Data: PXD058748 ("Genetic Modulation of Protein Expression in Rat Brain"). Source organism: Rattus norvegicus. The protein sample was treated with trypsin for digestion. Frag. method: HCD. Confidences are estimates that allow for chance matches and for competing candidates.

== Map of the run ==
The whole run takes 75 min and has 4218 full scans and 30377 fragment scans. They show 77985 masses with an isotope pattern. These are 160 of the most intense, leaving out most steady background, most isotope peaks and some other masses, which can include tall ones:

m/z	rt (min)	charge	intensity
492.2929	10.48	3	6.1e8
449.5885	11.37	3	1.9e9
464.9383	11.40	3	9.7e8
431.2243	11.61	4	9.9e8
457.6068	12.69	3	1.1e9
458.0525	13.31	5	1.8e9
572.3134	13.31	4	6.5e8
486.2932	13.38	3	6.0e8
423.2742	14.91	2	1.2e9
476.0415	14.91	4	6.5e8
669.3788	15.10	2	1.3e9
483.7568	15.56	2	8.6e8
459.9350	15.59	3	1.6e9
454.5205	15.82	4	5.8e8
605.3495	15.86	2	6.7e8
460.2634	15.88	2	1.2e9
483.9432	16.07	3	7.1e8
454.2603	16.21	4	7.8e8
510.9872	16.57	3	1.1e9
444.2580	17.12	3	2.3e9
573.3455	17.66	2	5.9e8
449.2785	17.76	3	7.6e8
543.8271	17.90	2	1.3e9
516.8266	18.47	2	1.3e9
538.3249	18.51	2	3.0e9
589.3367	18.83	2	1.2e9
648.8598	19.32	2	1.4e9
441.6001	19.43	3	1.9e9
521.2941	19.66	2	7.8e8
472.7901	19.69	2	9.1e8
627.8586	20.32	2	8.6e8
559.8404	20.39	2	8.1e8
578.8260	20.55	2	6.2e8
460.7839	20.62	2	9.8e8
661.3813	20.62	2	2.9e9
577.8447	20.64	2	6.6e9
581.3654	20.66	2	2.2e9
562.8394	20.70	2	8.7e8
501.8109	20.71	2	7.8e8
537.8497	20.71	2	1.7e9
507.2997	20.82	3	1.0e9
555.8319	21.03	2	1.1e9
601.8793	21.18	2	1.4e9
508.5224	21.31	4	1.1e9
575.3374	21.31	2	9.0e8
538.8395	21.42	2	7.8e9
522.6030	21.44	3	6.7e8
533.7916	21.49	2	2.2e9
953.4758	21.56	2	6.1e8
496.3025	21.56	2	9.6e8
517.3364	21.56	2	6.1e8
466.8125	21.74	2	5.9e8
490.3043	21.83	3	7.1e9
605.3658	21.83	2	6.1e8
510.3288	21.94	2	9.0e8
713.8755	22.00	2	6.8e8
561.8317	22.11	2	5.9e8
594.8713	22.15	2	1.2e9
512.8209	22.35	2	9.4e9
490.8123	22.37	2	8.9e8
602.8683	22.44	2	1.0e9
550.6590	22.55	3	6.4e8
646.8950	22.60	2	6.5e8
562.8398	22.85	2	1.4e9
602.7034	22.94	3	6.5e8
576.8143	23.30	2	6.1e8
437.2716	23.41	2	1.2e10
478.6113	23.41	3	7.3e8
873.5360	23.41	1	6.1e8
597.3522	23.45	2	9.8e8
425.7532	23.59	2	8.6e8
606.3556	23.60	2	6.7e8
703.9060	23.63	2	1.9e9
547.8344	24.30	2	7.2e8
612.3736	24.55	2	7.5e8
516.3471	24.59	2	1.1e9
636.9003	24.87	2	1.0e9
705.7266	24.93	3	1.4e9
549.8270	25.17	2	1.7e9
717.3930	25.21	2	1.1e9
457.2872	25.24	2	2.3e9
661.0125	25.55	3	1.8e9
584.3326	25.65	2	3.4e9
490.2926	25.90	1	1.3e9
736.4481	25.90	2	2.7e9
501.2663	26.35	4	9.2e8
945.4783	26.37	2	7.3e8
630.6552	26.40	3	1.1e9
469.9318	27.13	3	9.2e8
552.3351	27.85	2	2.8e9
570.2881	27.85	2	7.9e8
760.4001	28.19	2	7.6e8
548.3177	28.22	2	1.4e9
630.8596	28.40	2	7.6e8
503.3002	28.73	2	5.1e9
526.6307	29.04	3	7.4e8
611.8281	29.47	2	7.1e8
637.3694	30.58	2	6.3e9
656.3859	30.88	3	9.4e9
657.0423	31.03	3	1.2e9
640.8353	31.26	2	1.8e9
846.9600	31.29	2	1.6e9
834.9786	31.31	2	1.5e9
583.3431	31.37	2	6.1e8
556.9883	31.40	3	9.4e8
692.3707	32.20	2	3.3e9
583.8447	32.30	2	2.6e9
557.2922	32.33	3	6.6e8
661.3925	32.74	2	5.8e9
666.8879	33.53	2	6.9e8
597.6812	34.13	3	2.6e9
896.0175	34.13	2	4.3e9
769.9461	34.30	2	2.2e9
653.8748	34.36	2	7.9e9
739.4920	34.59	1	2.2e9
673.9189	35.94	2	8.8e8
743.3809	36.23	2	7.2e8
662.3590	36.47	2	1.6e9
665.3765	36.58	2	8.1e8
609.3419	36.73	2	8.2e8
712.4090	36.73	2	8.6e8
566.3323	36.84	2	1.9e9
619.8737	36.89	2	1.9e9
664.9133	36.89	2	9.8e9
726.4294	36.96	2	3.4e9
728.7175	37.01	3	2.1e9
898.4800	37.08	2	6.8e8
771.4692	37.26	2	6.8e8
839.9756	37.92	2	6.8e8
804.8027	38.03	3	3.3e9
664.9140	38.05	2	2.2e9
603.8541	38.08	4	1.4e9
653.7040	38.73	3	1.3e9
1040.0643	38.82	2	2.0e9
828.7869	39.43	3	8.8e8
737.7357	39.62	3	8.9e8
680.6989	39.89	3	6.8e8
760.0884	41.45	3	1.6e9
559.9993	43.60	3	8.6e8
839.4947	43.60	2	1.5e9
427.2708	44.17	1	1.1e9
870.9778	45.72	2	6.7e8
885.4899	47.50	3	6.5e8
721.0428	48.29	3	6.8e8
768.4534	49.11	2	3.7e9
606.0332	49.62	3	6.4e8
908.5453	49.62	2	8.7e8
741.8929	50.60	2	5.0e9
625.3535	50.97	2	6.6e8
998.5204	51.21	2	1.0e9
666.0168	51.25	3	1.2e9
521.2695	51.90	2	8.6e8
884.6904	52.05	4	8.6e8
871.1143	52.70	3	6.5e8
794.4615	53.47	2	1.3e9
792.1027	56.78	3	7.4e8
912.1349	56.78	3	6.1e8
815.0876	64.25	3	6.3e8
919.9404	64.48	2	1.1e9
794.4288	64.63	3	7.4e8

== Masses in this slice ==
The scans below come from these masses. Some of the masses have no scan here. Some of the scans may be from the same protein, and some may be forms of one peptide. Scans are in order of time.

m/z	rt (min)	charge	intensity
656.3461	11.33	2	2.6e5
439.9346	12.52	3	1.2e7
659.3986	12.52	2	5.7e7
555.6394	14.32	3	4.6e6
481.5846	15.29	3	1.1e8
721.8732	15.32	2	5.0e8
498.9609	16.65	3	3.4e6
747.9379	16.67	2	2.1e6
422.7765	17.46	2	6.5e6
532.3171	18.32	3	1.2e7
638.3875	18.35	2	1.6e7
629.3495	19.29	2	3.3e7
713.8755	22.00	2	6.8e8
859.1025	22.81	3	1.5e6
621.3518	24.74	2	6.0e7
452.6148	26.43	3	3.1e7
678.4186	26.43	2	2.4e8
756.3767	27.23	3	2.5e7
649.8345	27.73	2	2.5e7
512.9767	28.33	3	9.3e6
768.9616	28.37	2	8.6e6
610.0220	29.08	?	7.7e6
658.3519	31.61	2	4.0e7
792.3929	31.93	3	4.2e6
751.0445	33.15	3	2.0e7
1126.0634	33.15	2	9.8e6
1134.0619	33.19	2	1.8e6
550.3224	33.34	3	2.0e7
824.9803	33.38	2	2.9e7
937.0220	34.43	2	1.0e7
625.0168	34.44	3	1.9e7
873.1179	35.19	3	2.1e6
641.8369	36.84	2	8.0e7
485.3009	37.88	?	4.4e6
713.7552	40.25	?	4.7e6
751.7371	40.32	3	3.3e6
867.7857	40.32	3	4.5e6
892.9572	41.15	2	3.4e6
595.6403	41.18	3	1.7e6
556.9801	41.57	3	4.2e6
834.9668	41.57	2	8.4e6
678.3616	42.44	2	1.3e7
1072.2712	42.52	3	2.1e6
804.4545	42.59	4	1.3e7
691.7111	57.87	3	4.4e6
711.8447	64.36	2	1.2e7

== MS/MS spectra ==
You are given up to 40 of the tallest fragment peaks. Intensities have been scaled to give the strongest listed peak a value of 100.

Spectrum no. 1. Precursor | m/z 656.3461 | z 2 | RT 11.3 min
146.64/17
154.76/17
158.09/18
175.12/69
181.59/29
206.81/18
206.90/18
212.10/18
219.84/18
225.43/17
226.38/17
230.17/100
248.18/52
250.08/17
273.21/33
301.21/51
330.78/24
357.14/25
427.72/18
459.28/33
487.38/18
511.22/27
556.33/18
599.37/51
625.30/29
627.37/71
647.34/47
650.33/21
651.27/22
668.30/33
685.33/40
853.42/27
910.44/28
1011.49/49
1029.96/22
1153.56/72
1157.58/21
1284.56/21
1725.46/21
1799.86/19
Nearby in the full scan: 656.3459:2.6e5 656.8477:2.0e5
Fragment matches: 158.09 is y1-NH3, 175.12 is y1, 230.17 is intact tag, 273.21 is a1, 301.21 is b1, 357.14 is internal PSGD, 459.28 is b3, 511.22 is internal PGPSGD, 556.33 is b4, 599.37 is a5, 627.37 is b5, 647.34 is p-H2O++, 668.30 is y7-NH3, 685.33 is y7, 853.42 is y9, 910.44 is y10, 1011.49 is y11
Sequence: [TMT6plex]-ATGPAPGPSGDR (firm)

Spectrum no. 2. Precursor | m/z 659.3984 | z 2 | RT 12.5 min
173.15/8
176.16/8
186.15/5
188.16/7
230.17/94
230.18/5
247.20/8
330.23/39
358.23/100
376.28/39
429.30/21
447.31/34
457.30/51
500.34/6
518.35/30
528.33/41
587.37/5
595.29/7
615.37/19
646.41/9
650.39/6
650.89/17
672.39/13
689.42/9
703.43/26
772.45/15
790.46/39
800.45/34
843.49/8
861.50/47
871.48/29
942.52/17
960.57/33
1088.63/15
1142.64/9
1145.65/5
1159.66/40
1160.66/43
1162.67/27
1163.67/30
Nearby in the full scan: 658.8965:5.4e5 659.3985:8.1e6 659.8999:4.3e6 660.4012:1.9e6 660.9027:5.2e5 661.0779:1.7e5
Fragment matches: 230.17 is intact tag, 330.23 is a1, 358.23 is b1, 376.28 is y1, 429.30 is a2, 447.31 is y2, 457.30 is b2, 500.34 is a3, 518.35 is y3, 528.33 is b3, 587.37 is a4, 615.37 is b4, 646.41 is y4, 650.39 is p-H2O++, 650.89 is p-NH3++, 672.39 is b5, 703.43 is y5, 772.45 is y6-H2O, 790.46 is y6, 800.45 is b6, 843.49 is y7-H2O, 861.50 is y7, 871.48 is b7, 942.52 is b8, 960.57 is y8
Sequence: [TMT6plex]-QVASGQAAK[TMT6plex] (firm)

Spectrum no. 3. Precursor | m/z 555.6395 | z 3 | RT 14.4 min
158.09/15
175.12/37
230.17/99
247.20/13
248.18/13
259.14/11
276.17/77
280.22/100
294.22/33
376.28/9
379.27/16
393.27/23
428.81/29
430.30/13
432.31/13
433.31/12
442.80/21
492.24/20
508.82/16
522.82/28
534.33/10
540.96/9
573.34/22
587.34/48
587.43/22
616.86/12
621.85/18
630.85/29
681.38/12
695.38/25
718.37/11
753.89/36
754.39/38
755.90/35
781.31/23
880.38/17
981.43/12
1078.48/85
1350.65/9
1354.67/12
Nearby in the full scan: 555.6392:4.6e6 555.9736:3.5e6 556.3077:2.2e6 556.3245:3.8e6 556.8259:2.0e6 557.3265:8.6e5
Fragment matches: 158.09 is y1-NH3, 175.12 is y1, 230.17 is intact tag, 259.14 is y2-NH3, 276.17 is y2, 294.22 is b1++, 393.27 is b3++, 442.80 is b4++, 492.24 is y4, 522.82 is b5++, 587.34 is b6++, 587.43 is b1, 621.85 is b7-H2O++, 630.85 is b7++, 695.38 is b8++, 781.31 is y6, 880.38 is y7, 981.43 is y8, 1078.48 is y9
Sequence: [TMT6plex]-K[TMT6plex]PTVC[Carbamidomethyl]ESETR (firm)

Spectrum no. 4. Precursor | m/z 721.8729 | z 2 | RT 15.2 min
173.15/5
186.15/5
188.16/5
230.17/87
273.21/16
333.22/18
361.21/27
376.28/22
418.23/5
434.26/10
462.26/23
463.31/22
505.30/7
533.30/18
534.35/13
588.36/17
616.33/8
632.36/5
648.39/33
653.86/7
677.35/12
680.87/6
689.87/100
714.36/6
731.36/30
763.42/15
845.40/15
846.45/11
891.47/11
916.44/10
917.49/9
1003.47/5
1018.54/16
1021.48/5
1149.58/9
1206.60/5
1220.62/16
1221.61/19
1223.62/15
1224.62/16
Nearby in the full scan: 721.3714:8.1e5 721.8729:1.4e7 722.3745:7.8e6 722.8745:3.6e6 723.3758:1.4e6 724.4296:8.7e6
Fragment matches: 230.17 is intact tag, 333.22 is a1, 361.21 is b1, 376.28 is y1, 434.26 is a2, 462.26 is b2, 463.31 is y2, 505.30 is a3, 533.30 is b3, 534.35 is y3, 616.33 is b4-CH4SO, 648.39 is y4, 689.87 is p-CH4SO++, 731.36 is b5-CH4SO, 763.42 is y5, 845.40 is b6-CH4SO, 846.45 is y6-CH4SO, 916.44 is b7-CH4SO, 917.49 is y7-CH4SO, 1003.47 is b8-CH4SO, 1018.54 is y8-CH4SO
Sequence: [TMT6plex]-MTAM[Oxidation]DNASK[TMT6plex] (firm)

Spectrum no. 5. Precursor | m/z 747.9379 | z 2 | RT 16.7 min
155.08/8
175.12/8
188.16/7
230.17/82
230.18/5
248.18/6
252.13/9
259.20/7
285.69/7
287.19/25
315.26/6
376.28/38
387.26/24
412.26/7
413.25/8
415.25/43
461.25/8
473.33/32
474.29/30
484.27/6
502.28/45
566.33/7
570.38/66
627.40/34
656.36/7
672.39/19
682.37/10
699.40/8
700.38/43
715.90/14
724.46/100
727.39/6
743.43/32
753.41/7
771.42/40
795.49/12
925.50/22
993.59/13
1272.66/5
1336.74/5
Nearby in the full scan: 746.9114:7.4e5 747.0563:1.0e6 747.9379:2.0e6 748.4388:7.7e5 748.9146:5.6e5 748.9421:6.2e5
Fragment matches: 155.08 is internal PG, 230.17 is intact tag, 252.13 is internal PGP, 259.20 is a1, 287.19 is b1, 376.28 is y1, 387.26 is a2, 415.25 is b2, 473.33 is y2, 474.29 is a3, 484.27 is b3-H2O, 502.28 is b3, 570.38 is y3, 627.40 is y4, 672.39 is a5, 682.37 is b5-H2O, 700.38 is b5, 724.46 is y5, 743.43 is a6, 753.41 is b6-H2O, 771.42 is b6, 795.49 is y6, 925.50 is b8, 993.59 is y8
Sequence: [TMT6plex]-GQSPTAPGPPK[TMT6plex] (firm)

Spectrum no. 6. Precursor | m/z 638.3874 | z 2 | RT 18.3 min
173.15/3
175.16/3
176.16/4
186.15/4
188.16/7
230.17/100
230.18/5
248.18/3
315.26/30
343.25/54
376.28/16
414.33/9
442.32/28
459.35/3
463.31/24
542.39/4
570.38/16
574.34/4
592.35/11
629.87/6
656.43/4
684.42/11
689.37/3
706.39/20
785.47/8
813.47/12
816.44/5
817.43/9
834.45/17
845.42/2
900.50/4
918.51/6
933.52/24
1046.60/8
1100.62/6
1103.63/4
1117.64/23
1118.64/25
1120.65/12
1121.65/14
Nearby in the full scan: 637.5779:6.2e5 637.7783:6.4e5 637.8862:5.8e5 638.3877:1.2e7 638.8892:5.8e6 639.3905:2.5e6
Fragment matches: 230.17 is intact tag, 315.26 is a1, 343.25 is b1, 376.28 is y1, 414.33 is a2, 442.32 is b2, 463.31 is y2, 542.39 is a3, 570.38 is b3, 574.34 is y3-H2O, 592.35 is y3, 629.87 is p-NH3++, 656.43 is a4, 684.42 is b4, 689.37 is y4-NH3, 706.39 is y4, 785.47 is a5, 813.47 is b5, 816.44 is y5-H2O, 817.43 is y5-NH3, 834.45 is y5, 900.50 is b6, 933.52 is y6
Sequence: [TMT6plex]-LVQNESK[TMT6plex] (firm)

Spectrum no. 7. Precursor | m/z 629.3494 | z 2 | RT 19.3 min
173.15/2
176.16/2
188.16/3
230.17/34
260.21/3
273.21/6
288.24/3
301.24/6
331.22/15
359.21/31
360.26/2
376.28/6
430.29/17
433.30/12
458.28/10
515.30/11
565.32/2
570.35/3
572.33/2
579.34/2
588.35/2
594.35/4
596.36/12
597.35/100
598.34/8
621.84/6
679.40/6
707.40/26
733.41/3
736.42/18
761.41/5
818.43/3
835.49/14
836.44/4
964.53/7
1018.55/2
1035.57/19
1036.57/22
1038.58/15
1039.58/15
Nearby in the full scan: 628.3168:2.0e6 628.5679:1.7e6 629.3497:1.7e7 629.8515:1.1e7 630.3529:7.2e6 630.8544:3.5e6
Fragment matches: 230.17 is intact tag, 331.22 is a1, 359.21 is b1, 376.28 is y1, 430.29 is a2, 433.30 is y2, 458.28 is b2, 515.30 is b3, 579.34 is y3-NH3, 596.36 is y3, 597.35 is p-CH4SO++, 598.34 is b4-CH4SO, 679.40 is y4-CH4SO, 736.42 is y5-CH4SO, 761.41 is b5-CH4SO, 818.43 is b6-CH4SO, 835.49 is y6-CH4SO
Sequence: [TMT6plex]-EVGM[Oxidation]YGK[TMT6plex] (firm)

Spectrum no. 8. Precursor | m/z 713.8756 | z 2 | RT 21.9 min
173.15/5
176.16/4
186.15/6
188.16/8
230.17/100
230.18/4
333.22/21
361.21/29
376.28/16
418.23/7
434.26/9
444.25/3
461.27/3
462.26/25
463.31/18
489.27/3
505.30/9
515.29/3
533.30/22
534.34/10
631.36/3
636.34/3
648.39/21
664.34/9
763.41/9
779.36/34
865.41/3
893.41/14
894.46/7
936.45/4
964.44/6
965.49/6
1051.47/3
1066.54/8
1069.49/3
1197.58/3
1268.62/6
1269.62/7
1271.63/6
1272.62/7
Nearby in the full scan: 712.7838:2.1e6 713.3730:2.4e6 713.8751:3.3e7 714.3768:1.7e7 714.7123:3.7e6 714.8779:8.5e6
Compared with scan 4, the neutral mass is about 15.99 Da lighter. Recurring here: that scan's b1, b2, b3, y1, y2, y3, y4 and y5.
Fragment matches: 230.17 is intact tag, 333.22 is a1, 361.21 is b1, 376.28 is y1, 434.26 is a2, 444.25 is b2-H2O, 462.26 is b2, 463.31 is y2, 505.30 is a3, 515.29 is b3-H2O, 533.30 is b3, 534.34 is y3, 631.36 is y4-NH3, 636.34 is a4, 648.39 is y4, 664.34 is b4, 763.41 is y5, 779.36 is b5, 865.41 is a6, 893.41 is b6, 894.46 is y6, 936.45 is a7, 964.44 is b7, 965.49 is y7, 1051.47 is b8, 1066.54 is y8
Sequence: [TMT6plex]-MTAMDNASK[TMT6plex] (firm)

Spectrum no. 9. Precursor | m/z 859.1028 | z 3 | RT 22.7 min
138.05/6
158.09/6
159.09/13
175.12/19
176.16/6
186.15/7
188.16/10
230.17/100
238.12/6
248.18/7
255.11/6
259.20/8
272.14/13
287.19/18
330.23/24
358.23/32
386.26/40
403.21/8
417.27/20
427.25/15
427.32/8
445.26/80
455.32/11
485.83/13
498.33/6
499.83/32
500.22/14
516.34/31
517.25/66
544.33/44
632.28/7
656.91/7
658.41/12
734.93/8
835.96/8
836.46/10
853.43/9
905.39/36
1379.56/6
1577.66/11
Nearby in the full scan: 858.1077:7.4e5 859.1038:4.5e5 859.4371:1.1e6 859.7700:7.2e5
Fragment matches: 158.09 is y1-NH3, 159.09 is immonium W, 175.12 is y1, 230.17 is intact tag, 259.20 is a1, 272.14 is y2-NH3, 287.19 is b1, 330.23 is a2, 358.23 is b2, 403.21 is y3, 417.27 is a3, 427.25 is b3-H2O, 427.32 is internal PK[TMT6plex]-CO, 445.26 is b3, 455.32 is internal PK[TMT6plex], 499.83 is b6++, 500.22 is y4-NH3, 516.34 is a4, 517.25 is y4, 544.33 is b4, 632.28 is y5, 734.93 is b11++, 835.96 is b13++, 836.46 is b13++ isotope, 853.43 is p-NH3+++, 905.39 is y7, 1379.56 is y12, 1577.66 is y14
Sequence: [TMT6plex]-GASVPK[TMT6plex]PTGSQSDSWDNNNR (firm)

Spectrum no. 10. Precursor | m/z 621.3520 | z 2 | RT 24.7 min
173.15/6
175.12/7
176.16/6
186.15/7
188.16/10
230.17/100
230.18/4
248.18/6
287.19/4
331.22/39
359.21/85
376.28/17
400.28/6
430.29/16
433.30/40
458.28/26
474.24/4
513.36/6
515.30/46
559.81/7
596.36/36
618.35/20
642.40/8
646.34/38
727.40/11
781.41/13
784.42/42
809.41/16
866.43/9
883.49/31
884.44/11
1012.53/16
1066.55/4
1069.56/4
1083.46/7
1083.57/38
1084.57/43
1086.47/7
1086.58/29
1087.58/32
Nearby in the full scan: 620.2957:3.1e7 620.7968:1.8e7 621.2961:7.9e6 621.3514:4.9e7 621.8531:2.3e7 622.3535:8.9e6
Compared with scan 7, the neutral mass is about 15.99 Da lighter. Shared peaks include that scan's b1, b2, b3, y1, y2 and y3.
Fragment matches: 230.17 is intact tag, 331.22 is a1, 359.21 is b1, 376.28 is y1, 430.29 is a2, 433.30 is y2, 458.28 is b2, 515.30 is b3, 596.36 is y3, 618.35 is a4, 646.34 is b4, 727.40 is y4, 781.41 is a5, 784.42 is y5, 809.41 is b5, 866.43 is b6, 883.49 is y6
Sequence: [TMT6plex]-EVGMYGK[TMT6plex] (firm)

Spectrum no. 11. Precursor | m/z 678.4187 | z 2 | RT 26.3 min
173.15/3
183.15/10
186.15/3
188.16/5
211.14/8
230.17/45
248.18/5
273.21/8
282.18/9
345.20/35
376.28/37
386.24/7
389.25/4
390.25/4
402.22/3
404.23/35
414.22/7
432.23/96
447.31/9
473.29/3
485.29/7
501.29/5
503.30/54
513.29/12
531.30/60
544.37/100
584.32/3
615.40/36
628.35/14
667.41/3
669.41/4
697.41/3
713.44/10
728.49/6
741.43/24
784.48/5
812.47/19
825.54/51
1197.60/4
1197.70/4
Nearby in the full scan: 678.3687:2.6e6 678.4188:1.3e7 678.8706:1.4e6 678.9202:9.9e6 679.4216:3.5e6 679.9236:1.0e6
Fragment matches: 183.15 is internal PL-CO, 211.14 is internal PL, 230.17 is intact tag, 282.18 is internal PLA, 345.20 is b1, 376.28 is y1, 404.23 is a2, 414.22 is b2-H2O, 432.23 is b2, 447.31 is y2, 503.30 is a3, 513.29 is b3-H2O, 531.30 is b3, 544.37 is y3, 615.40 is y4, 628.35 is b4, 669.41 is p-H2O++, 713.44 is a5, 728.49 is y5, 741.43 is b5, 784.48 is a6, 812.47 is b6, 825.54 is y6
Sequence: [TMT6plex]-DSVPLAPAK[TMT6plex] (firm)

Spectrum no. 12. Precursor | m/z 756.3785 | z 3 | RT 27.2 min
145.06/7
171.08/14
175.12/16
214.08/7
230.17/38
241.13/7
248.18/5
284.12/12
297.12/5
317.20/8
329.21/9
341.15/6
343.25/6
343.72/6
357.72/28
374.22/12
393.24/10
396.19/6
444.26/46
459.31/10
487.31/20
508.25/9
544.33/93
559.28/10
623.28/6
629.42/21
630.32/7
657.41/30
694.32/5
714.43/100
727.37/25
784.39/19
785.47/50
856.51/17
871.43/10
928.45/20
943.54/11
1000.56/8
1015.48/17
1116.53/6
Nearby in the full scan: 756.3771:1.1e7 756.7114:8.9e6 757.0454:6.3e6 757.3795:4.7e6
Fragment matches: 145.06 is internal SG, 175.12 is y1, 230.17 is intact tag, 284.12 is internal PAD, 317.20 is b1, 341.15 is internal GPAD, 374.22 is b2, 396.19 is y7++, 444.26 is y4-CH4SO, 459.31 is a3, 487.31 is b3, 508.25 is y4, 544.33 is b4, 559.28 is y5-CH4SO, 623.28 is y5, 629.42 is a5, 630.32 is y6-CH4SO, 657.41 is b5, 694.32 is y6, 714.43 is b6, 727.37 is y7-CH4SO, 784.39 is y8-CH4SO, 785.47 is b7, 856.51 is b8, 871.43 is y9-CH4SO, 928.45 is y10-CH4SO, 943.54 is b9, 1000.56 is b10, 1015.48 is y11-CH4SO, 1116.53 is y12-CH4SO
Sequence: [TMT6plex]-SGLGLGAASGSTSGSGPADSVM[Oxidation]R (firm)

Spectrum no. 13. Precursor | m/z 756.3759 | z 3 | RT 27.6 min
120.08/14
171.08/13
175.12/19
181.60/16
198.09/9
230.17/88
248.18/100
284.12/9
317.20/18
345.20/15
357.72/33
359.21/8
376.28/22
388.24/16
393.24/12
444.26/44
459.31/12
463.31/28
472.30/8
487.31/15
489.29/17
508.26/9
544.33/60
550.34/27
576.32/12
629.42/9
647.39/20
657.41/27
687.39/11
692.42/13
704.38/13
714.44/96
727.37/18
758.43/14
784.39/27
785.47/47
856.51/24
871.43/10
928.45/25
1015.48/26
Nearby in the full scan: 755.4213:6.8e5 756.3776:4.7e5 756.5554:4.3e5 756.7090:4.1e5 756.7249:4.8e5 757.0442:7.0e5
Same precursor as scan 12 and at about the same time. Recurring here: scan 12's b3, b4, b5, b6, b7, b8, y1 and y4.
Fragment matches: 175.12 is y1, 230.17 is intact tag, 284.12 is internal PAD, 317.20 is b1, 444.26 is y4-CH4SO, 459.31 is a3, 487.31 is b3, 508.26 is y4, 544.33 is b4, 629.42 is a5, 657.41 is b5, 714.44 is b6, 727.37 is y7-CH4SO, 784.39 is y8-CH4SO, 785.47 is b7, 856.51 is b8, 871.43 is y9-CH4SO, 928.45 is y10-CH4SO, 1015.48 is y11-CH4SO
Sequence: [TMT6plex]-SGLGLGAASGSTSGSGPADSVM[Oxidation]R (good)

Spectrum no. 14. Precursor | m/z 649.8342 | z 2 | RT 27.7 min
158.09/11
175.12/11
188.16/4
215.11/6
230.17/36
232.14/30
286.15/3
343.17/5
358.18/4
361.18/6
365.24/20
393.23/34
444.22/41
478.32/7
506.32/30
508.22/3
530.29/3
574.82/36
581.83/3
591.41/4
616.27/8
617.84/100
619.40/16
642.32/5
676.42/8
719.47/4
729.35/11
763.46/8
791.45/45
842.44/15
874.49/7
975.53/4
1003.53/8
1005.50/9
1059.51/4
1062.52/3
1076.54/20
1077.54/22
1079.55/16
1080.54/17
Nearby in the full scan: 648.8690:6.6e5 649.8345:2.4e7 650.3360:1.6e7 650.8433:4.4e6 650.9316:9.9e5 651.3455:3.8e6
Fragment matches: 158.09 is y1-NH3, 175.12 is y1, 215.11 is y2-NH3, 230.17 is intact tag, 232.14 is y2, 343.17 is y3-H2O, 361.18 is y3, 365.24 is a1, 393.23 is b1, 444.22 is y4-CH4SO, 478.32 is a2, 506.32 is b2, 508.22 is y4, 591.41 is a3, 616.27 is y6-CH4SO, 617.84 is p-CH4SO++, 619.40 is b3, 676.42 is b4, 729.35 is y7-CH4SO, 763.46 is a5, 791.45 is b5, 842.44 is y8-CH4SO, 874.49 is b6-CH4SO, 1003.53 is b7-CH4SO
Sequence: [TMT6plex]-YLLGDM[Oxidation]EGR (firm)

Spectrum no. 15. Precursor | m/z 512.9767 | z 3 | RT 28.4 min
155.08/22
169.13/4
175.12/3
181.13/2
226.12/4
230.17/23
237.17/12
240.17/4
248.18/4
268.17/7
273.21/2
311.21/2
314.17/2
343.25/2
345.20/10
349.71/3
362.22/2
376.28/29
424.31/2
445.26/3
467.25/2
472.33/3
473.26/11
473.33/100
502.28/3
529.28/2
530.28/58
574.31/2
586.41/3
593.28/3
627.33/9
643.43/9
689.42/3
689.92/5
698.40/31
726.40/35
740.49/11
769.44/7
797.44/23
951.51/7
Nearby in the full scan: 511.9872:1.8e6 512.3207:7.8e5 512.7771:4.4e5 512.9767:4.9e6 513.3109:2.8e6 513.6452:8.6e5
Fragment matches: 155.08 is internal GP, 226.12 is internal APG, 230.17 is intact tag, 237.17 is y2++, 268.17 is internal PVA, 345.20 is b1, 376.28 is y1, 445.26 is a2, 473.26 is b2, 473.33 is y2, 502.28 is a3, 530.28 is b3, 586.41 is y3, 627.33 is b4, 643.43 is y4, 698.40 is a5, 726.40 is b5, 740.49 is y5, 769.44 is a6, 797.44 is b6, 951.51 is b8
Sequence: [TMT6plex]-DQGPVAPGLPK[TMT6plex] (firm)

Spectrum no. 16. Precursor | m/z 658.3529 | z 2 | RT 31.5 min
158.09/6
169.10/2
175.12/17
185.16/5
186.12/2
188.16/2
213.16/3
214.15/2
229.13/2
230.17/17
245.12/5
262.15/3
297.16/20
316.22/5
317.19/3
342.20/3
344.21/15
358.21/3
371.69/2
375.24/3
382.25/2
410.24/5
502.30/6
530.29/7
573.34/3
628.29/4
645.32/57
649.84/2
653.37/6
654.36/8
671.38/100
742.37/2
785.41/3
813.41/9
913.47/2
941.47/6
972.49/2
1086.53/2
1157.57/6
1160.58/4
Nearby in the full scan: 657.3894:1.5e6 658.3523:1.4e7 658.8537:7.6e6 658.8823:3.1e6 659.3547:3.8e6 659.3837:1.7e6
Fragment matches: 158.09 is y1-NH3, 169.10 is internal PA, 175.12 is y1, 230.17 is intact tag, 245.12 is y2-NH3, 262.15 is y2, 297.16 is internal PAQ, 316.22 is a1, 344.21 is b1, 358.21 is y3-NH3, 375.24 is y3, 410.24 is internal PAQL, 502.30 is a2, 530.29 is b2, 628.29 is b3-NH3, 645.32 is b3, 649.84 is p-NH3++, 653.37 is y6-H2O, 654.36 is y6-NH3, 671.38 is y6, 742.37 is b4, 785.41 is a5, 813.41 is b5, 913.47 is a6, 941.47 is b6, 972.49 is y8
Sequence: [TMT6plex]-NWDPAQLSR (firm)

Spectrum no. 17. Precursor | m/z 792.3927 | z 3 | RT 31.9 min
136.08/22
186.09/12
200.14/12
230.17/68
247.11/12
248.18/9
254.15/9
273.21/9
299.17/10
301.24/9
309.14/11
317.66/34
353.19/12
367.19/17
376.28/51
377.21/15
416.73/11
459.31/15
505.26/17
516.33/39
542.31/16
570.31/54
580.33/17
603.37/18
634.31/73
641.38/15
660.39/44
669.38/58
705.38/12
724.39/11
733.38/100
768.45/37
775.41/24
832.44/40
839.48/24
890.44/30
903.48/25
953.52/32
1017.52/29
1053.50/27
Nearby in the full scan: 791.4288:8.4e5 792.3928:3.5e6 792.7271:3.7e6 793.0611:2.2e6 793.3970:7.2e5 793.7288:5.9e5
Fragment matches: 136.08 is immonium Y, 230.17 is intact tag, 299.17 is internal ANL, 376.28 is y1, 377.21 is b1, 459.31 is y2-CH4SO, 505.26 is b2, 516.33 is y3-CH4SO, 570.31 is b3-CH4SO, 580.33 is y3, 603.37 is y4-CH4SO, 634.31 is b3, 660.39 is y5-CH4SO, 669.38 is b4-CH4SO, 705.38 is a4, 724.39 is y5, 733.38 is b4, 768.45 is b5-CH4SO, 775.41 is y6-CH4SO, 832.44 is b5, 839.48 is b6-CH4SO, 890.44 is y7-CH4SO, 903.48 is b6, 953.52 is b7-CH4SO, 1017.52 is b7, 1053.50 is y8-CH4SO
Sequence: [TMT6plex]-M[Oxidation]QEVVANLQYDDGSGM[Oxidation]K[TMT6plex] (firm)

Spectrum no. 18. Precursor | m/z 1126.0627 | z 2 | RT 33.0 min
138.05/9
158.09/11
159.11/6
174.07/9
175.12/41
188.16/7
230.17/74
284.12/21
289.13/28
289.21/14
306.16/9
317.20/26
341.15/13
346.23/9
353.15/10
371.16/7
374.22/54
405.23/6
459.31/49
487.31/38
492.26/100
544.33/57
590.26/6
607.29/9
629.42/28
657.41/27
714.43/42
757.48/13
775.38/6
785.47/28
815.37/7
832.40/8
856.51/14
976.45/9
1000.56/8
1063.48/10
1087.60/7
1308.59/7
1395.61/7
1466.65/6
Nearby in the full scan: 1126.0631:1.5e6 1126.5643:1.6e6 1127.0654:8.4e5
Against scan 13, the neutral mass is about 16.00 Da lighter. Shared peaks include scan 13's b1, b3, b4, b5, b6, b7, b8 and y1. Moved by the same mass: that scan's y4 to 492.26.
Fragment matches: 158.09 is y1-NH3, 175.12 is y1, 230.17 is intact tag, 284.12 is internal PAD, 289.13 is y2-NH3, 289.21 is a1, 306.16 is y2, 317.20 is b1, 341.15 is internal GPAD, 346.23 is a2, 371.16 is internal PADS, 374.22 is b2, 405.23 is y3, 459.31 is a3, 487.31 is b3, 492.26 is y4, 544.33 is b4, 590.26 is y5-NH3, 607.29 is y5, 629.42 is a5, 657.41 is b5, 714.43 is b6, 757.48 is a7, 775.38 is y7, 785.47 is b7, 815.37 is y8-NH3, 832.40 is y8, 856.51 is b8, 976.45 is y10, 1000.56 is b10, 1063.48 is y11, 1087.60 is b11, 1308.59 is y14, 1395.61 is y15, 1466.65 is y16
Sequence: [TMT6plex]-SGLGLGAASGSTSGSGPADSVMR (firm)

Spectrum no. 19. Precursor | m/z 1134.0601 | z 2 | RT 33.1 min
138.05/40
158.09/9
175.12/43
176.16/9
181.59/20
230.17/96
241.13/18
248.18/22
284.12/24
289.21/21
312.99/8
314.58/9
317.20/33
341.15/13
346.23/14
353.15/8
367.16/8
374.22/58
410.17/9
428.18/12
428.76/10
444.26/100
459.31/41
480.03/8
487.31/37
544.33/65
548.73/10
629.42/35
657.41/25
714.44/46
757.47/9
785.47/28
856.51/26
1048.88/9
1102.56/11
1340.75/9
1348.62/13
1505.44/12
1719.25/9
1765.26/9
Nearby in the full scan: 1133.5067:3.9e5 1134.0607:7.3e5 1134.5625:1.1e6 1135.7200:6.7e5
The same neutral mass as scan 13, in a different charge state, but 5 min later. Shared peaks include scan 13's b1, b3, b4, b5, b6, b7, b8 and y1.
Fragment matches: 158.09 is y1-NH3, 175.12 is y1, 230.17 is intact tag, 284.12 is internal PAD, 289.21 is a1, 317.20 is b1, 341.15 is internal GPAD, 346.23 is a2, 374.22 is b2, 444.26 is y4-CH4SO, 459.31 is a3, 487.31 is b3, 544.33 is b4, 629.42 is a5, 657.41 is b5, 714.44 is b6, 757.47 is a7, 785.47 is b7, 856.51 is b8
Sequence: [TMT6plex]-SGLGLGAASGSTSGSGPADSVM[Oxidation]R (good)

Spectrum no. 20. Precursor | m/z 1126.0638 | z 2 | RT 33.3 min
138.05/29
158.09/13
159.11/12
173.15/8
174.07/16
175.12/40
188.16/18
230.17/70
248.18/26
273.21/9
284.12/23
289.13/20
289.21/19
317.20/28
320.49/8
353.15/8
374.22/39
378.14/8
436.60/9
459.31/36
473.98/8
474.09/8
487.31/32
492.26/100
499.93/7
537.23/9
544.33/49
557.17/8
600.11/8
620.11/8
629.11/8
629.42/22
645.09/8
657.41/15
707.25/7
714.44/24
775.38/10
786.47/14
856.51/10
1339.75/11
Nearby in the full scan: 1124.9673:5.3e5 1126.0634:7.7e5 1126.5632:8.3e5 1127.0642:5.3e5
The same precursor as scan 18 and at about the same time. Recurring here: that scan's b3, b4, b5, b6, b8, y1, y4 and y7.
Fragment matches: 158.09 is y1-NH3, 175.12 is y1, 230.17 is intact tag, 284.12 is internal PAD, 289.13 is y2-NH3, 289.21 is a1, 317.20 is b1, 374.22 is b2, 459.31 is a3, 487.31 is b3, 492.26 is y4, 544.33 is b4, 629.42 is a5, 657.41 is b5, 714.44 is b6, 775.38 is y7, 856.51 is b8
Sequence: [TMT6plex]-SGLGLGAASGSTSGSGPADSVMR (good)

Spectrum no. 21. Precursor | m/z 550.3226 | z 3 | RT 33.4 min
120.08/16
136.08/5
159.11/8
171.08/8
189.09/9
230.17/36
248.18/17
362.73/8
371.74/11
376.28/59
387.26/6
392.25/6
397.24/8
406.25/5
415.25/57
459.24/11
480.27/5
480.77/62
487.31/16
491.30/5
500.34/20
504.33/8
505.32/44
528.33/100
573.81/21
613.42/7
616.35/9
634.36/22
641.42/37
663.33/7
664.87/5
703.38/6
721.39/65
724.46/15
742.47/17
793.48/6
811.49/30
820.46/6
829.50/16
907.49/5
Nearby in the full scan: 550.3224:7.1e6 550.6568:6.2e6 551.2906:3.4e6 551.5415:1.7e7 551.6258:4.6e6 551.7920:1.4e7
Fragment matches: 171.08 is internal TS-H2O, 189.09 is internal TS, 230.17 is intact tag, 376.28 is y1, 387.26 is a2, 397.24 is b2-H2O, 415.25 is b2, 487.31 is y2-H2O, 500.34 is a3, 505.32 is y2, 528.33 is b3, 613.42 is a4, 616.35 is y3-H2O, 634.36 is y3, 641.42 is b4, 703.38 is y4-H2O, 721.39 is y4, 724.46 is b5-H2O, 742.47 is b5, 811.49 is b6-H2O, 820.46 is y5, 829.50 is b6, 907.49 is y6
Sequence: [TMT6plex]-GQLLTSVSEEK[TMT6plex] (firm)

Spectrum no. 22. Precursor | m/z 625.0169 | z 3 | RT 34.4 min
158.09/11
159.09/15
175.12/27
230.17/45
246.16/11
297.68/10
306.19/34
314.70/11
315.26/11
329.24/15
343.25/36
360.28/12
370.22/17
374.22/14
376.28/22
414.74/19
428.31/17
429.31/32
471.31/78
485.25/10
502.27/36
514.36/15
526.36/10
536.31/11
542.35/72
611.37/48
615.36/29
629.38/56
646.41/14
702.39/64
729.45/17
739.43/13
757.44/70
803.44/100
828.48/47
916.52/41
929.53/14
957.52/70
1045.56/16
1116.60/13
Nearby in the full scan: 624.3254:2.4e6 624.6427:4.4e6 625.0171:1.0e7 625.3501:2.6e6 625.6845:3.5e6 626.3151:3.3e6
Fragment matches: 158.09 is y1-NH3, 175.12 is y1, 230.17 is intact tag, 246.16 is y2, 315.26 is a1, 343.25 is b1, 374.22 is y3, 471.31 is b2, 485.25 is y4-NH3, 502.27 is y4, 514.36 is a3, 542.35 is b3, 611.37 is b4-H2O, 615.36 is y5, 629.38 is b4, 702.39 is y6, 729.45 is a5, 739.43 is b5-H2O, 757.44 is b5, 803.44 is y7, 828.48 is b6, 916.52 is y8, 929.53 is a7, 957.52 is b7, 1045.56 is y9, 1116.60 is y10
Sequence: [TMT6plex]-LQASQAEITSLQQAR (firm)

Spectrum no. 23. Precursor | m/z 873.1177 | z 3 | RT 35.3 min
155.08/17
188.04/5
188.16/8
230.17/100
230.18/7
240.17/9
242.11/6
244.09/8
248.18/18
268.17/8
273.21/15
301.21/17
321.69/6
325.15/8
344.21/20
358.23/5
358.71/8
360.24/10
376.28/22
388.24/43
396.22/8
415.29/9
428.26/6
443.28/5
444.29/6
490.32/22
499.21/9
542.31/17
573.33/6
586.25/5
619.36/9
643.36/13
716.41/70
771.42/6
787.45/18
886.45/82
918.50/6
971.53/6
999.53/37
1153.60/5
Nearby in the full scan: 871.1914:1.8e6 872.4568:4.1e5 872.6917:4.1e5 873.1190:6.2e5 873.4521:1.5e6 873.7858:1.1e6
Fragment matches: 155.08 is internal PG, 230.17 is intact tag, 242.11 is internal SPG, 244.09 is internal QD, 268.17 is internal LPG, 273.21 is a1, 301.21 is b1, 358.71 is y4++, 360.24 is a2, 376.28 is y1, 388.24 is b2, 396.22 is internal PGIQ, 490.32 is y2, 499.21 is internal PGTQD, 542.31 is b4, 619.36 is y3, 643.36 is b5, 716.41 is y4, 771.42 is b6, 787.45 is y5, 886.45 is b7, 918.50 is y6, 971.53 is a8, 999.53 is b8, 1153.60 is b10
Sequence: [TMT6plex]-ASPGTQDLPGIQTGM[Oxidation]MAPENK[TMT6plex] (good); [TMT6plex]-ASPGTQDLPGIQTGMM[Oxidation]APENK[TMT6plex] (speculative)
The doubt is over which residue is modified.

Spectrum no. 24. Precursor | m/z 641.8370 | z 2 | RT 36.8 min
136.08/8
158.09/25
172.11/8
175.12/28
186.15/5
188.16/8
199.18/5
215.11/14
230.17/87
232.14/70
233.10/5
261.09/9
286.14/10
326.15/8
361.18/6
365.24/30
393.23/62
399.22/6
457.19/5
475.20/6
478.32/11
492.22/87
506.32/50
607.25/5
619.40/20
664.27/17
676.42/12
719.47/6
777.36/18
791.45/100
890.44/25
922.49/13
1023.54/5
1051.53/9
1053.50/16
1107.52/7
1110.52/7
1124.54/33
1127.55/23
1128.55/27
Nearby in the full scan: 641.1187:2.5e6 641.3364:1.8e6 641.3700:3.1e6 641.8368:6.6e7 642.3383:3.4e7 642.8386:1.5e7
Relative to scan 14, the neutral mass is about 15.99 Da lighter. Recurring here: scan 14's b1, b2, b3, b4, b5, y1, y2 and y3. Moved by the same mass: scan 14's y4 to 492.22.
Fragment matches: 136.08 is immonium Y, 158.09 is y1-NH3, 175.12 is y1, 215.11 is y2-NH3, 230.17 is intact tag, 232.14 is y2, 233.10 is internal ME-CO, 261.09 is internal ME, 286.14 is internal LGD, 361.18 is y3, 365.24 is a1, 393.23 is b1, 399.22 is internal LLGD, 475.20 is y4-NH3, 478.32 is a2, 492.22 is y4, 506.32 is b2, 607.25 is y5, 619.40 is b3, 664.27 is y6, 676.42 is b4, 777.36 is y7, 791.45 is b5, 890.44 is y8, 922.49 is b6, 1023.54 is a7, 1051.53 is b7
Sequence: [TMT6plex]-YLLGDMEGR (firm)

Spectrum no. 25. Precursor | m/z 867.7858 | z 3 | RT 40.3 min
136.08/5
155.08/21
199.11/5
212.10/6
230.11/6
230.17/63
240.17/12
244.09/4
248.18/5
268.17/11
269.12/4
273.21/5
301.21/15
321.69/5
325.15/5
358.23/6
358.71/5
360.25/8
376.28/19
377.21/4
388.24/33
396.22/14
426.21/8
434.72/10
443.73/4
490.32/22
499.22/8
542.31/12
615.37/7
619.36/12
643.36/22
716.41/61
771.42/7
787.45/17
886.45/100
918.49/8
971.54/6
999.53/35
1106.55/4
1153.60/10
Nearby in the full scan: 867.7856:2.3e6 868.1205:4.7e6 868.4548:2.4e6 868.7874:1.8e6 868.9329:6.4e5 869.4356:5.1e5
Relative to scan 23, this peptide measures about 16.00 Da lighter. Recurring here: that scan's b10, y1, y2, y3, y4, y4++, y5 and y6.
Fragment matches: 155.08 is internal PG, 212.10 is internal TQ-H2O, 230.11 is internal TQ, 230.17 is intact tag, 244.09 is internal QD, 268.17 is internal LPG, 273.21 is a1, 301.21 is b1, 358.71 is y4++, 360.25 is a2, 376.28 is y1, 388.24 is b2, 396.22 is internal PGIQ, 490.32 is y2, 499.22 is internal PGTQD, 542.31 is b4, 615.37 is a5, 619.36 is y3, 643.36 is b5, 716.41 is y4, 771.42 is b6, 787.45 is y5, 886.45 is b7, 918.49 is y6, 971.54 is a8, 999.53 is b8, 1106.55 is y8, 1153.60 is b10
Sequence: [TMT6plex]-ASPGTQDLPGIQTGMMAPENK[TMT6plex] (firm)

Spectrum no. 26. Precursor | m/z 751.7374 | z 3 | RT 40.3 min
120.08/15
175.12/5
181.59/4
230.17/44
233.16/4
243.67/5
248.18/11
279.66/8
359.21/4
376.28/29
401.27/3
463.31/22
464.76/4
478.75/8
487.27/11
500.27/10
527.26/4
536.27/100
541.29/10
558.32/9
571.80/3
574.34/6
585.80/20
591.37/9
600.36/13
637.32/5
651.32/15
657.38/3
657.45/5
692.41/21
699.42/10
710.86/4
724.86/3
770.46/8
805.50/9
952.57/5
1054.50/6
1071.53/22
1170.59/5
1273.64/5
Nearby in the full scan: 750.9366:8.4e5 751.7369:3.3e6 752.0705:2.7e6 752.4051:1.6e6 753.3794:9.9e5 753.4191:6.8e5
Fragment matches: 120.08 is immonium F, 230.17 is intact tag, 279.66 is b3++, 376.28 is y1, 463.31 is y2, 478.75 is b7++, 527.26 is b8-H2O++, 536.27 is b8++, 541.29 is b3-NH3, 558.32 is b3, 574.34 is y3-NH3, 585.80 is b9++, 591.37 is y3, 651.32 is b10++, 692.41 is y4, 724.86 is b11++, 805.50 is y5, 952.57 is y6, 1054.50 is b8-NH3, 1071.53 is b8, 1170.59 is b9
Sequence: [TMT6plex]-GRDPTAEDVMFLTQSK[TMT6plex] (firm)

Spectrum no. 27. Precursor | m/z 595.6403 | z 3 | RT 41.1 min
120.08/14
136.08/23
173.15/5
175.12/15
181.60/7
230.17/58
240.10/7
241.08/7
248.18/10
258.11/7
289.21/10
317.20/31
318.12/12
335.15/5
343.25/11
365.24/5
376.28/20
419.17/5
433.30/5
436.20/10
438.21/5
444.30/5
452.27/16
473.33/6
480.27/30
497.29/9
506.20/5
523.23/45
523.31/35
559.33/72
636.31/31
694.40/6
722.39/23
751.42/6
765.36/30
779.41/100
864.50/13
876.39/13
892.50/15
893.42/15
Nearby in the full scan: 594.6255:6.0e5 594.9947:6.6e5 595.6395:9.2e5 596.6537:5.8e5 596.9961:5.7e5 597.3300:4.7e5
Fragment matches: 136.08 is immonium Y, 175.12 is y1, 230.17 is intact tag, 240.10 is internal QE-H2O, 258.11 is internal QE, 318.12 is y2-NH3, 335.15 is y2, 343.25 is b1, 419.17 is y3-NH3, 436.20 is y3, 438.21 is y7-H2O++, 444.30 is b2, 506.20 is y4-NH3, 523.23 is y4, 559.33 is b3, 636.31 is y5, 694.40 is a4, 722.39 is b4, 751.42 is a5, 765.36 is y6, 779.41 is b5, 864.50 is a6, 876.39 is y7-NH3, 892.50 is b6, 893.42 is y7
Sequence: [TMT6plex]-LTDYGLQEISTC[Carbamidomethyl]R (firm)

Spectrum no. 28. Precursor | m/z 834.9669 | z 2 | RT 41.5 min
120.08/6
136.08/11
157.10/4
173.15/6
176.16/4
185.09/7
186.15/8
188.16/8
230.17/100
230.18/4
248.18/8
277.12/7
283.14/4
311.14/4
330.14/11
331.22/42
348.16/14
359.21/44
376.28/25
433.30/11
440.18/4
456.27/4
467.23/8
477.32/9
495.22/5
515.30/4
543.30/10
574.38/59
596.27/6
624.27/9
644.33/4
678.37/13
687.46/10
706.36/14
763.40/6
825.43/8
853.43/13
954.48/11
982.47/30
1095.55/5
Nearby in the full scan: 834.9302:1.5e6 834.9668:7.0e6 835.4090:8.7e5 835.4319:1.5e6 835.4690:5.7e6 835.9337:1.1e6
Fragment matches: 120.08 is immonium F, 136.08 is immonium Y, 157.10 is internal PS-CO, 185.09 is internal PS, 230.17 is intact tag, 277.12 is internal FE, 283.14 is internal YF-CO, 311.14 is internal YF, 330.14 is internal PSY-H2O, 331.22 is a1, 348.16 is internal PSY, 359.21 is b1, 376.28 is y1, 440.18 is internal YFE, 456.27 is b2, 477.32 is y2, 495.22 is internal PSYF, 515.30 is a3, 543.30 is b3, 574.38 is y3, 624.27 is internal PSYFE, 678.37 is a4, 687.46 is y4, 706.36 is b4, 825.43 is a5, 853.43 is b5, 954.48 is a6, 982.47 is b6, 1095.55 is b7
Sequence: [TMT6plex]-EPSYFEIPTK[TMT6plex] (firm)

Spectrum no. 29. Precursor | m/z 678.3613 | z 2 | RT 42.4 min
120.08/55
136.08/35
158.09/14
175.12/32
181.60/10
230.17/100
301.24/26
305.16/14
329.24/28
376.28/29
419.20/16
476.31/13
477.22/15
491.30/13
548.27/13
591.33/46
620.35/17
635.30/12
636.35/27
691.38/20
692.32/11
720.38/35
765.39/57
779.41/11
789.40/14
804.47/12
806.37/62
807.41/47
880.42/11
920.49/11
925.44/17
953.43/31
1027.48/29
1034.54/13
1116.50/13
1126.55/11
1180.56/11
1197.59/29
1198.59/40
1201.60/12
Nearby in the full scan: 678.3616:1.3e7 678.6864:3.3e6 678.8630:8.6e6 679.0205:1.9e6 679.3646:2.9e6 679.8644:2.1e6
Fragment matches: 120.08 is immonium F, 158.09 is y1-NH3, 175.12 is y1, 230.17 is intact tag, 301.24 is a1, 305.16 is y2-NH3, 329.24 is b1, 419.20 is y3-NH3, 476.31 is b2, 591.33 is b3, 636.35 is y5, 720.38 is b4, 765.39 is y6, 779.41 is a5, 789.40 is b5-H2O, 807.41 is b5, 880.42 is y7, 920.49 is b6, 1027.48 is y8, 1034.54 is b7
Sequence: [TMT6plex]-VFDESLNFR (firm)

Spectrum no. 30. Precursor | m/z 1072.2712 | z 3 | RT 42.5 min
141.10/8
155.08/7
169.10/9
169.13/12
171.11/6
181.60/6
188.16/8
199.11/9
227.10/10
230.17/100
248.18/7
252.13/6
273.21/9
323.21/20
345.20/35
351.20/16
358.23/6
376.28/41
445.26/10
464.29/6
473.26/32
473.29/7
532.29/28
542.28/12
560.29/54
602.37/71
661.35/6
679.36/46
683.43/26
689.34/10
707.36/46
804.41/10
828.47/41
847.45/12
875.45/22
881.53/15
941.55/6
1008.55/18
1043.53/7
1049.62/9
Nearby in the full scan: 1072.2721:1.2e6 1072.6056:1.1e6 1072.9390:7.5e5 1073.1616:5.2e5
Fragment matches: 141.10 is internal PA-CO, 155.08 is internal PG, 169.10 is internal PA, 171.11 is internal PT-CO, 199.11 is internal PT, 227.10 is internal PE, 230.17 is intact tag, 252.13 is internal PGP, 345.20 is b1, 351.20 is internal PGPV, 376.28 is y1, 445.26 is a2, 464.29 is internal PGPVI, 473.26 is b2, 473.29 is internal K[TMT6plex]D, 532.29 is a3, 542.28 is b3-H2O, 560.29 is b3, 602.37 is y3, 679.36 is a4, 683.43 is internal PLK[TMT6plex]D, 689.34 is b4-H2O, 707.36 is b4, 804.41 is b5, 828.47 is y5, 847.45 is a6, 875.45 is b6, 881.53 is internal PTPLK[TMT6plex]D, 941.55 is y6, 1043.53 is b8
Sequence: [TMT6plex]-DQSFPAPAPTPLK[TMT6plex]DPGPVIPEPEK[TMT6plex] (good)

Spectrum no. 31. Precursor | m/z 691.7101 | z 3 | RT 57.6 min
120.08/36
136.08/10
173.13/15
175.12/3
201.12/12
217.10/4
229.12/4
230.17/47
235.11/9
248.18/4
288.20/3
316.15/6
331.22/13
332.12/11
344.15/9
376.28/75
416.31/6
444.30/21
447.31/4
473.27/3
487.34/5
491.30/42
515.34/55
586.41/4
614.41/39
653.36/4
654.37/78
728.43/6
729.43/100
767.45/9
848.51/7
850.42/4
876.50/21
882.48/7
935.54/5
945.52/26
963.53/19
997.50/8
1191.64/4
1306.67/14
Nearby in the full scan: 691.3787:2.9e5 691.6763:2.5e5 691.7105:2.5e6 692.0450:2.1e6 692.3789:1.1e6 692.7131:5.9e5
Fragment matches: 120.08 is immonium F, 136.08 is immonium Y, 173.13 is internal SL-CO, 201.12 is internal SL, 217.10 is internal FS-H2O, 229.12 is internal LD, 230.17 is intact tag, 235.11 is internal FS, 316.15 is internal SLD, 331.22 is b1, 344.15 is internal LDD, 376.28 is y1, 416.31 is a2, 444.30 is b2, 487.34 is a3, 491.30 is y2, 515.34 is b3, 586.41 is a4, 614.41 is b4, 654.37 is y3, 729.43 is b5, 767.45 is y4, 848.51 is a6, 876.50 is b6, 882.48 is y5, 935.54 is a7, 945.52 is b7-H2O, 963.53 is b7, 997.50 is y6, 1191.64 is b9, 1306.67 is b10
Sequence: [TMT6plex]-TIAVDFSLDDIYDK[TMT6plex] (firm)

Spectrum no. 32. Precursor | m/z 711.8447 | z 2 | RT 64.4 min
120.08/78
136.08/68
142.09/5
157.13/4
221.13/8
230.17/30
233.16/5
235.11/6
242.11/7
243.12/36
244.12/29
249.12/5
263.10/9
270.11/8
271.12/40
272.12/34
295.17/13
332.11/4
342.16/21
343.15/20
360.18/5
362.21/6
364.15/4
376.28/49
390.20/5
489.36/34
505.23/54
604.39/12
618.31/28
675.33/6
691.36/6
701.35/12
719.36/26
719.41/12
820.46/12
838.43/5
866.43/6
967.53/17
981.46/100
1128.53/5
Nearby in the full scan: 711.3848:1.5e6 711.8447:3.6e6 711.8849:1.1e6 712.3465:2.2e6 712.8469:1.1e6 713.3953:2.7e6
Fragment matches: 120.08 is immonium F, 136.08 is immonium Y, 221.13 is internal TF-CO, 230.17 is intact tag, 235.11 is internal FD-CO, 249.12 is internal TF, 263.10 is internal FD, 295.17 is y2, 362.21 is a1, 364.15 is internal TFD, 390.20 is b1, 505.23 is b2, 618.31 is b3, 691.36 is a4, 701.35 is b4-H2O, 719.36 is b4, 838.43 is a5, 866.43 is b5, 981.46 is b6, 1128.53 is b7
Sequence: [TMT6plex]-C[Carbamidomethyl]DLTFDFYL (firm)

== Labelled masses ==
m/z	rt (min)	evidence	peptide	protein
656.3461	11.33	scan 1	[TMT6plex]-ATGPAPGPSGDR	Map6
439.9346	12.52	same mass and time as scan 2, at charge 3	[TMT6plex]-QVASGQAAK[TMT6plex]	Map6
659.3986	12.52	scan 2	[TMT6plex]-QVASGQAAK[TMT6plex]	Map6
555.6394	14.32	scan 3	[TMT6plex]-K[TMT6plex]PTVC[Carbamidomethyl]ESETR	Speg
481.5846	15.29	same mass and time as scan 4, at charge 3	[TMT6plex]-MTAM[Oxidation]DNASK[TMT6plex]	Atp5f1c
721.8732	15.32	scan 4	[TMT6plex]-MTAM[Oxidation]DNASK[TMT6plex]	Atp5f1c
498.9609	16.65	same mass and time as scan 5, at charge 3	[TMT6plex]-GQSPTAPGPPK[TMT6plex]	Map6
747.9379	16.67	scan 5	[TMT6plex]-GQSPTAPGPPK[TMT6plex]	Map6
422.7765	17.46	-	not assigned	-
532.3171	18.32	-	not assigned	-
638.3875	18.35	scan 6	[TMT6plex]-LVQNESK[TMT6plex]	Cep170
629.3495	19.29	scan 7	[TMT6plex]-EVGM[Oxidation]YGK[TMT6plex]	Ddb1
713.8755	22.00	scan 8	[TMT6plex]-MTAMDNASK[TMT6plex]	Atp5f1c
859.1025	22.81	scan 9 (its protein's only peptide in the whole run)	[TMT6plex]-GASVPK[TMT6plex]PTGSQSDSWDNNNR	Tnrc6b (rests on one peptide)
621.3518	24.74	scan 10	[TMT6plex]-EVGMYGK[TMT6plex]	Ddb1
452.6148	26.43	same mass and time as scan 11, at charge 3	[TMT6plex]-DSVPLAPAK[TMT6plex]	Map6
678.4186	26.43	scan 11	[TMT6plex]-DSVPLAPAK[TMT6plex]	Map6
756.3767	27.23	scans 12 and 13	[TMT6plex]-SGLGLGAASGSTSGSGPADSVM[Oxidation]R	Map6
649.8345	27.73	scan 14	[TMT6plex]-YLLGDM[Oxidation]EGR	Ddb1
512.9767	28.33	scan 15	[TMT6plex]-DQGPVAPGLPK[TMT6plex]	Map6
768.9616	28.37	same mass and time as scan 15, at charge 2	[TMT6plex]-DQGPVAPGLPK[TMT6plex]	Map6
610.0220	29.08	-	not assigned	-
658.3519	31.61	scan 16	[TMT6plex]-NWDPAQLSR	Vps45
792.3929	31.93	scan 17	[TMT6plex]-M[Oxidation]QEVVANLQYDDGSGM[Oxidation]K[TMT6plex]	Ddb1
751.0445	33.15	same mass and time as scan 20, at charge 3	[TMT6plex]-SGLGLGAASGSTSGSGPADSVMR	Map6
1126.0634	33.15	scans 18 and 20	[TMT6plex]-SGLGLGAASGSTSGSGPADSVMR	Map6
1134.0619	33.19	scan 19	[TMT6plex]-SGLGLGAASGSTSGSGPADSVM[Oxidation]R	Map6
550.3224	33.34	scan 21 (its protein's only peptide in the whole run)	[TMT6plex]-GQLLTSVSEEK[TMT6plex]	Pdyn (rests on one peptide)
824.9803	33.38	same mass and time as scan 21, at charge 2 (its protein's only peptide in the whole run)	[TMT6plex]-GQLLTSVSEEK[TMT6plex]	Pdyn (rests on one peptide)
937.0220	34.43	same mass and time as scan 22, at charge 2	[TMT6plex]-LQASQAEITSLQQAR	Golga3
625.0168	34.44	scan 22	[TMT6plex]-LQASQAEITSLQQAR	Golga3
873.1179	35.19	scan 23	[TMT6plex]-ASPGTQDLPGIQTGM[Oxidation]MAPENK[TMT6plex] (site uncertain)	Cep170
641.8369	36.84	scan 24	[TMT6plex]-YLLGDMEGR	Ddb1
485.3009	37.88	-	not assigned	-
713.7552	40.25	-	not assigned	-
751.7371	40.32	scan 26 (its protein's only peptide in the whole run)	[TMT6plex]-GRDPTAEDVMFLTQSK[TMT6plex]	Sash1 (rests on one peptide)
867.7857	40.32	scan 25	[TMT6plex]-ASPGTQDLPGIQTGMMAPENK[TMT6plex]	Cep170
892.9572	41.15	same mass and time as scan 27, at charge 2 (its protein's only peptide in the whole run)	[TMT6plex]-LTDYGLQEISTC[Carbamidomethyl]R	Stambp (rests on one peptide)
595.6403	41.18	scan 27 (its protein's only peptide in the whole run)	[TMT6plex]-LTDYGLQEISTC[Carbamidomethyl]R	Stambp (rests on one peptide)
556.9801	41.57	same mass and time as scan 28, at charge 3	[TMT6plex]-EPSYFEIPTK[TMT6plex]	Cep170
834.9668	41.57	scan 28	[TMT6plex]-EPSYFEIPTK[TMT6plex]	Cep170
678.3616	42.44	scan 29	[TMT6plex]-VFDESLNFR	Cep170
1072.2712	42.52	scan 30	[TMT6plex]-DQSFPAPAPTPLK[TMT6plex]DPGPVIPEPEK[TMT6plex]	Map6
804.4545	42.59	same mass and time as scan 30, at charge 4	[TMT6plex]-DQSFPAPAPTPLK[TMT6plex]DPGPVIPEPEK[TMT6plex]	Map6
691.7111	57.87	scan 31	[TMT6plex]-TIAVDFSLDDIYDK[TMT6plex]	Hsd17b12
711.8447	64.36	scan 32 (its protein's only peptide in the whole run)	[TMT6plex]-C[Carbamidomethyl]DLTFDFYL	Sult4a1 (rests on one peptide)

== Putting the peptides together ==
- Scans 1, 2, 5, 11, 12, 13, 15, 18, 19, 20 and 30: 7 peptides of Microtubule-associated protein 6 (Map6, Q63560). These scans cover residues 78-89, 98-120, 576-584, 635-645, 679-689, 725-733 and 756-779 of its 952 residues.
- Scans 6, 23, 25, 28 and 29: 4 peptides of Centrosomal protein 170 (Cep170, A0A0G2K315). These scans cover residues 236-245, 311-331, 856-862 and 1420-1428 of its 1650 residues.
- Scans 7, 10, 14, 17 and 24: 3 peptides of DNA damage-binding protein 1 (Ddb1, Q9ESW0). These scans cover residues 54-60, 271-279 and 1105-1121 of its 1140 residues.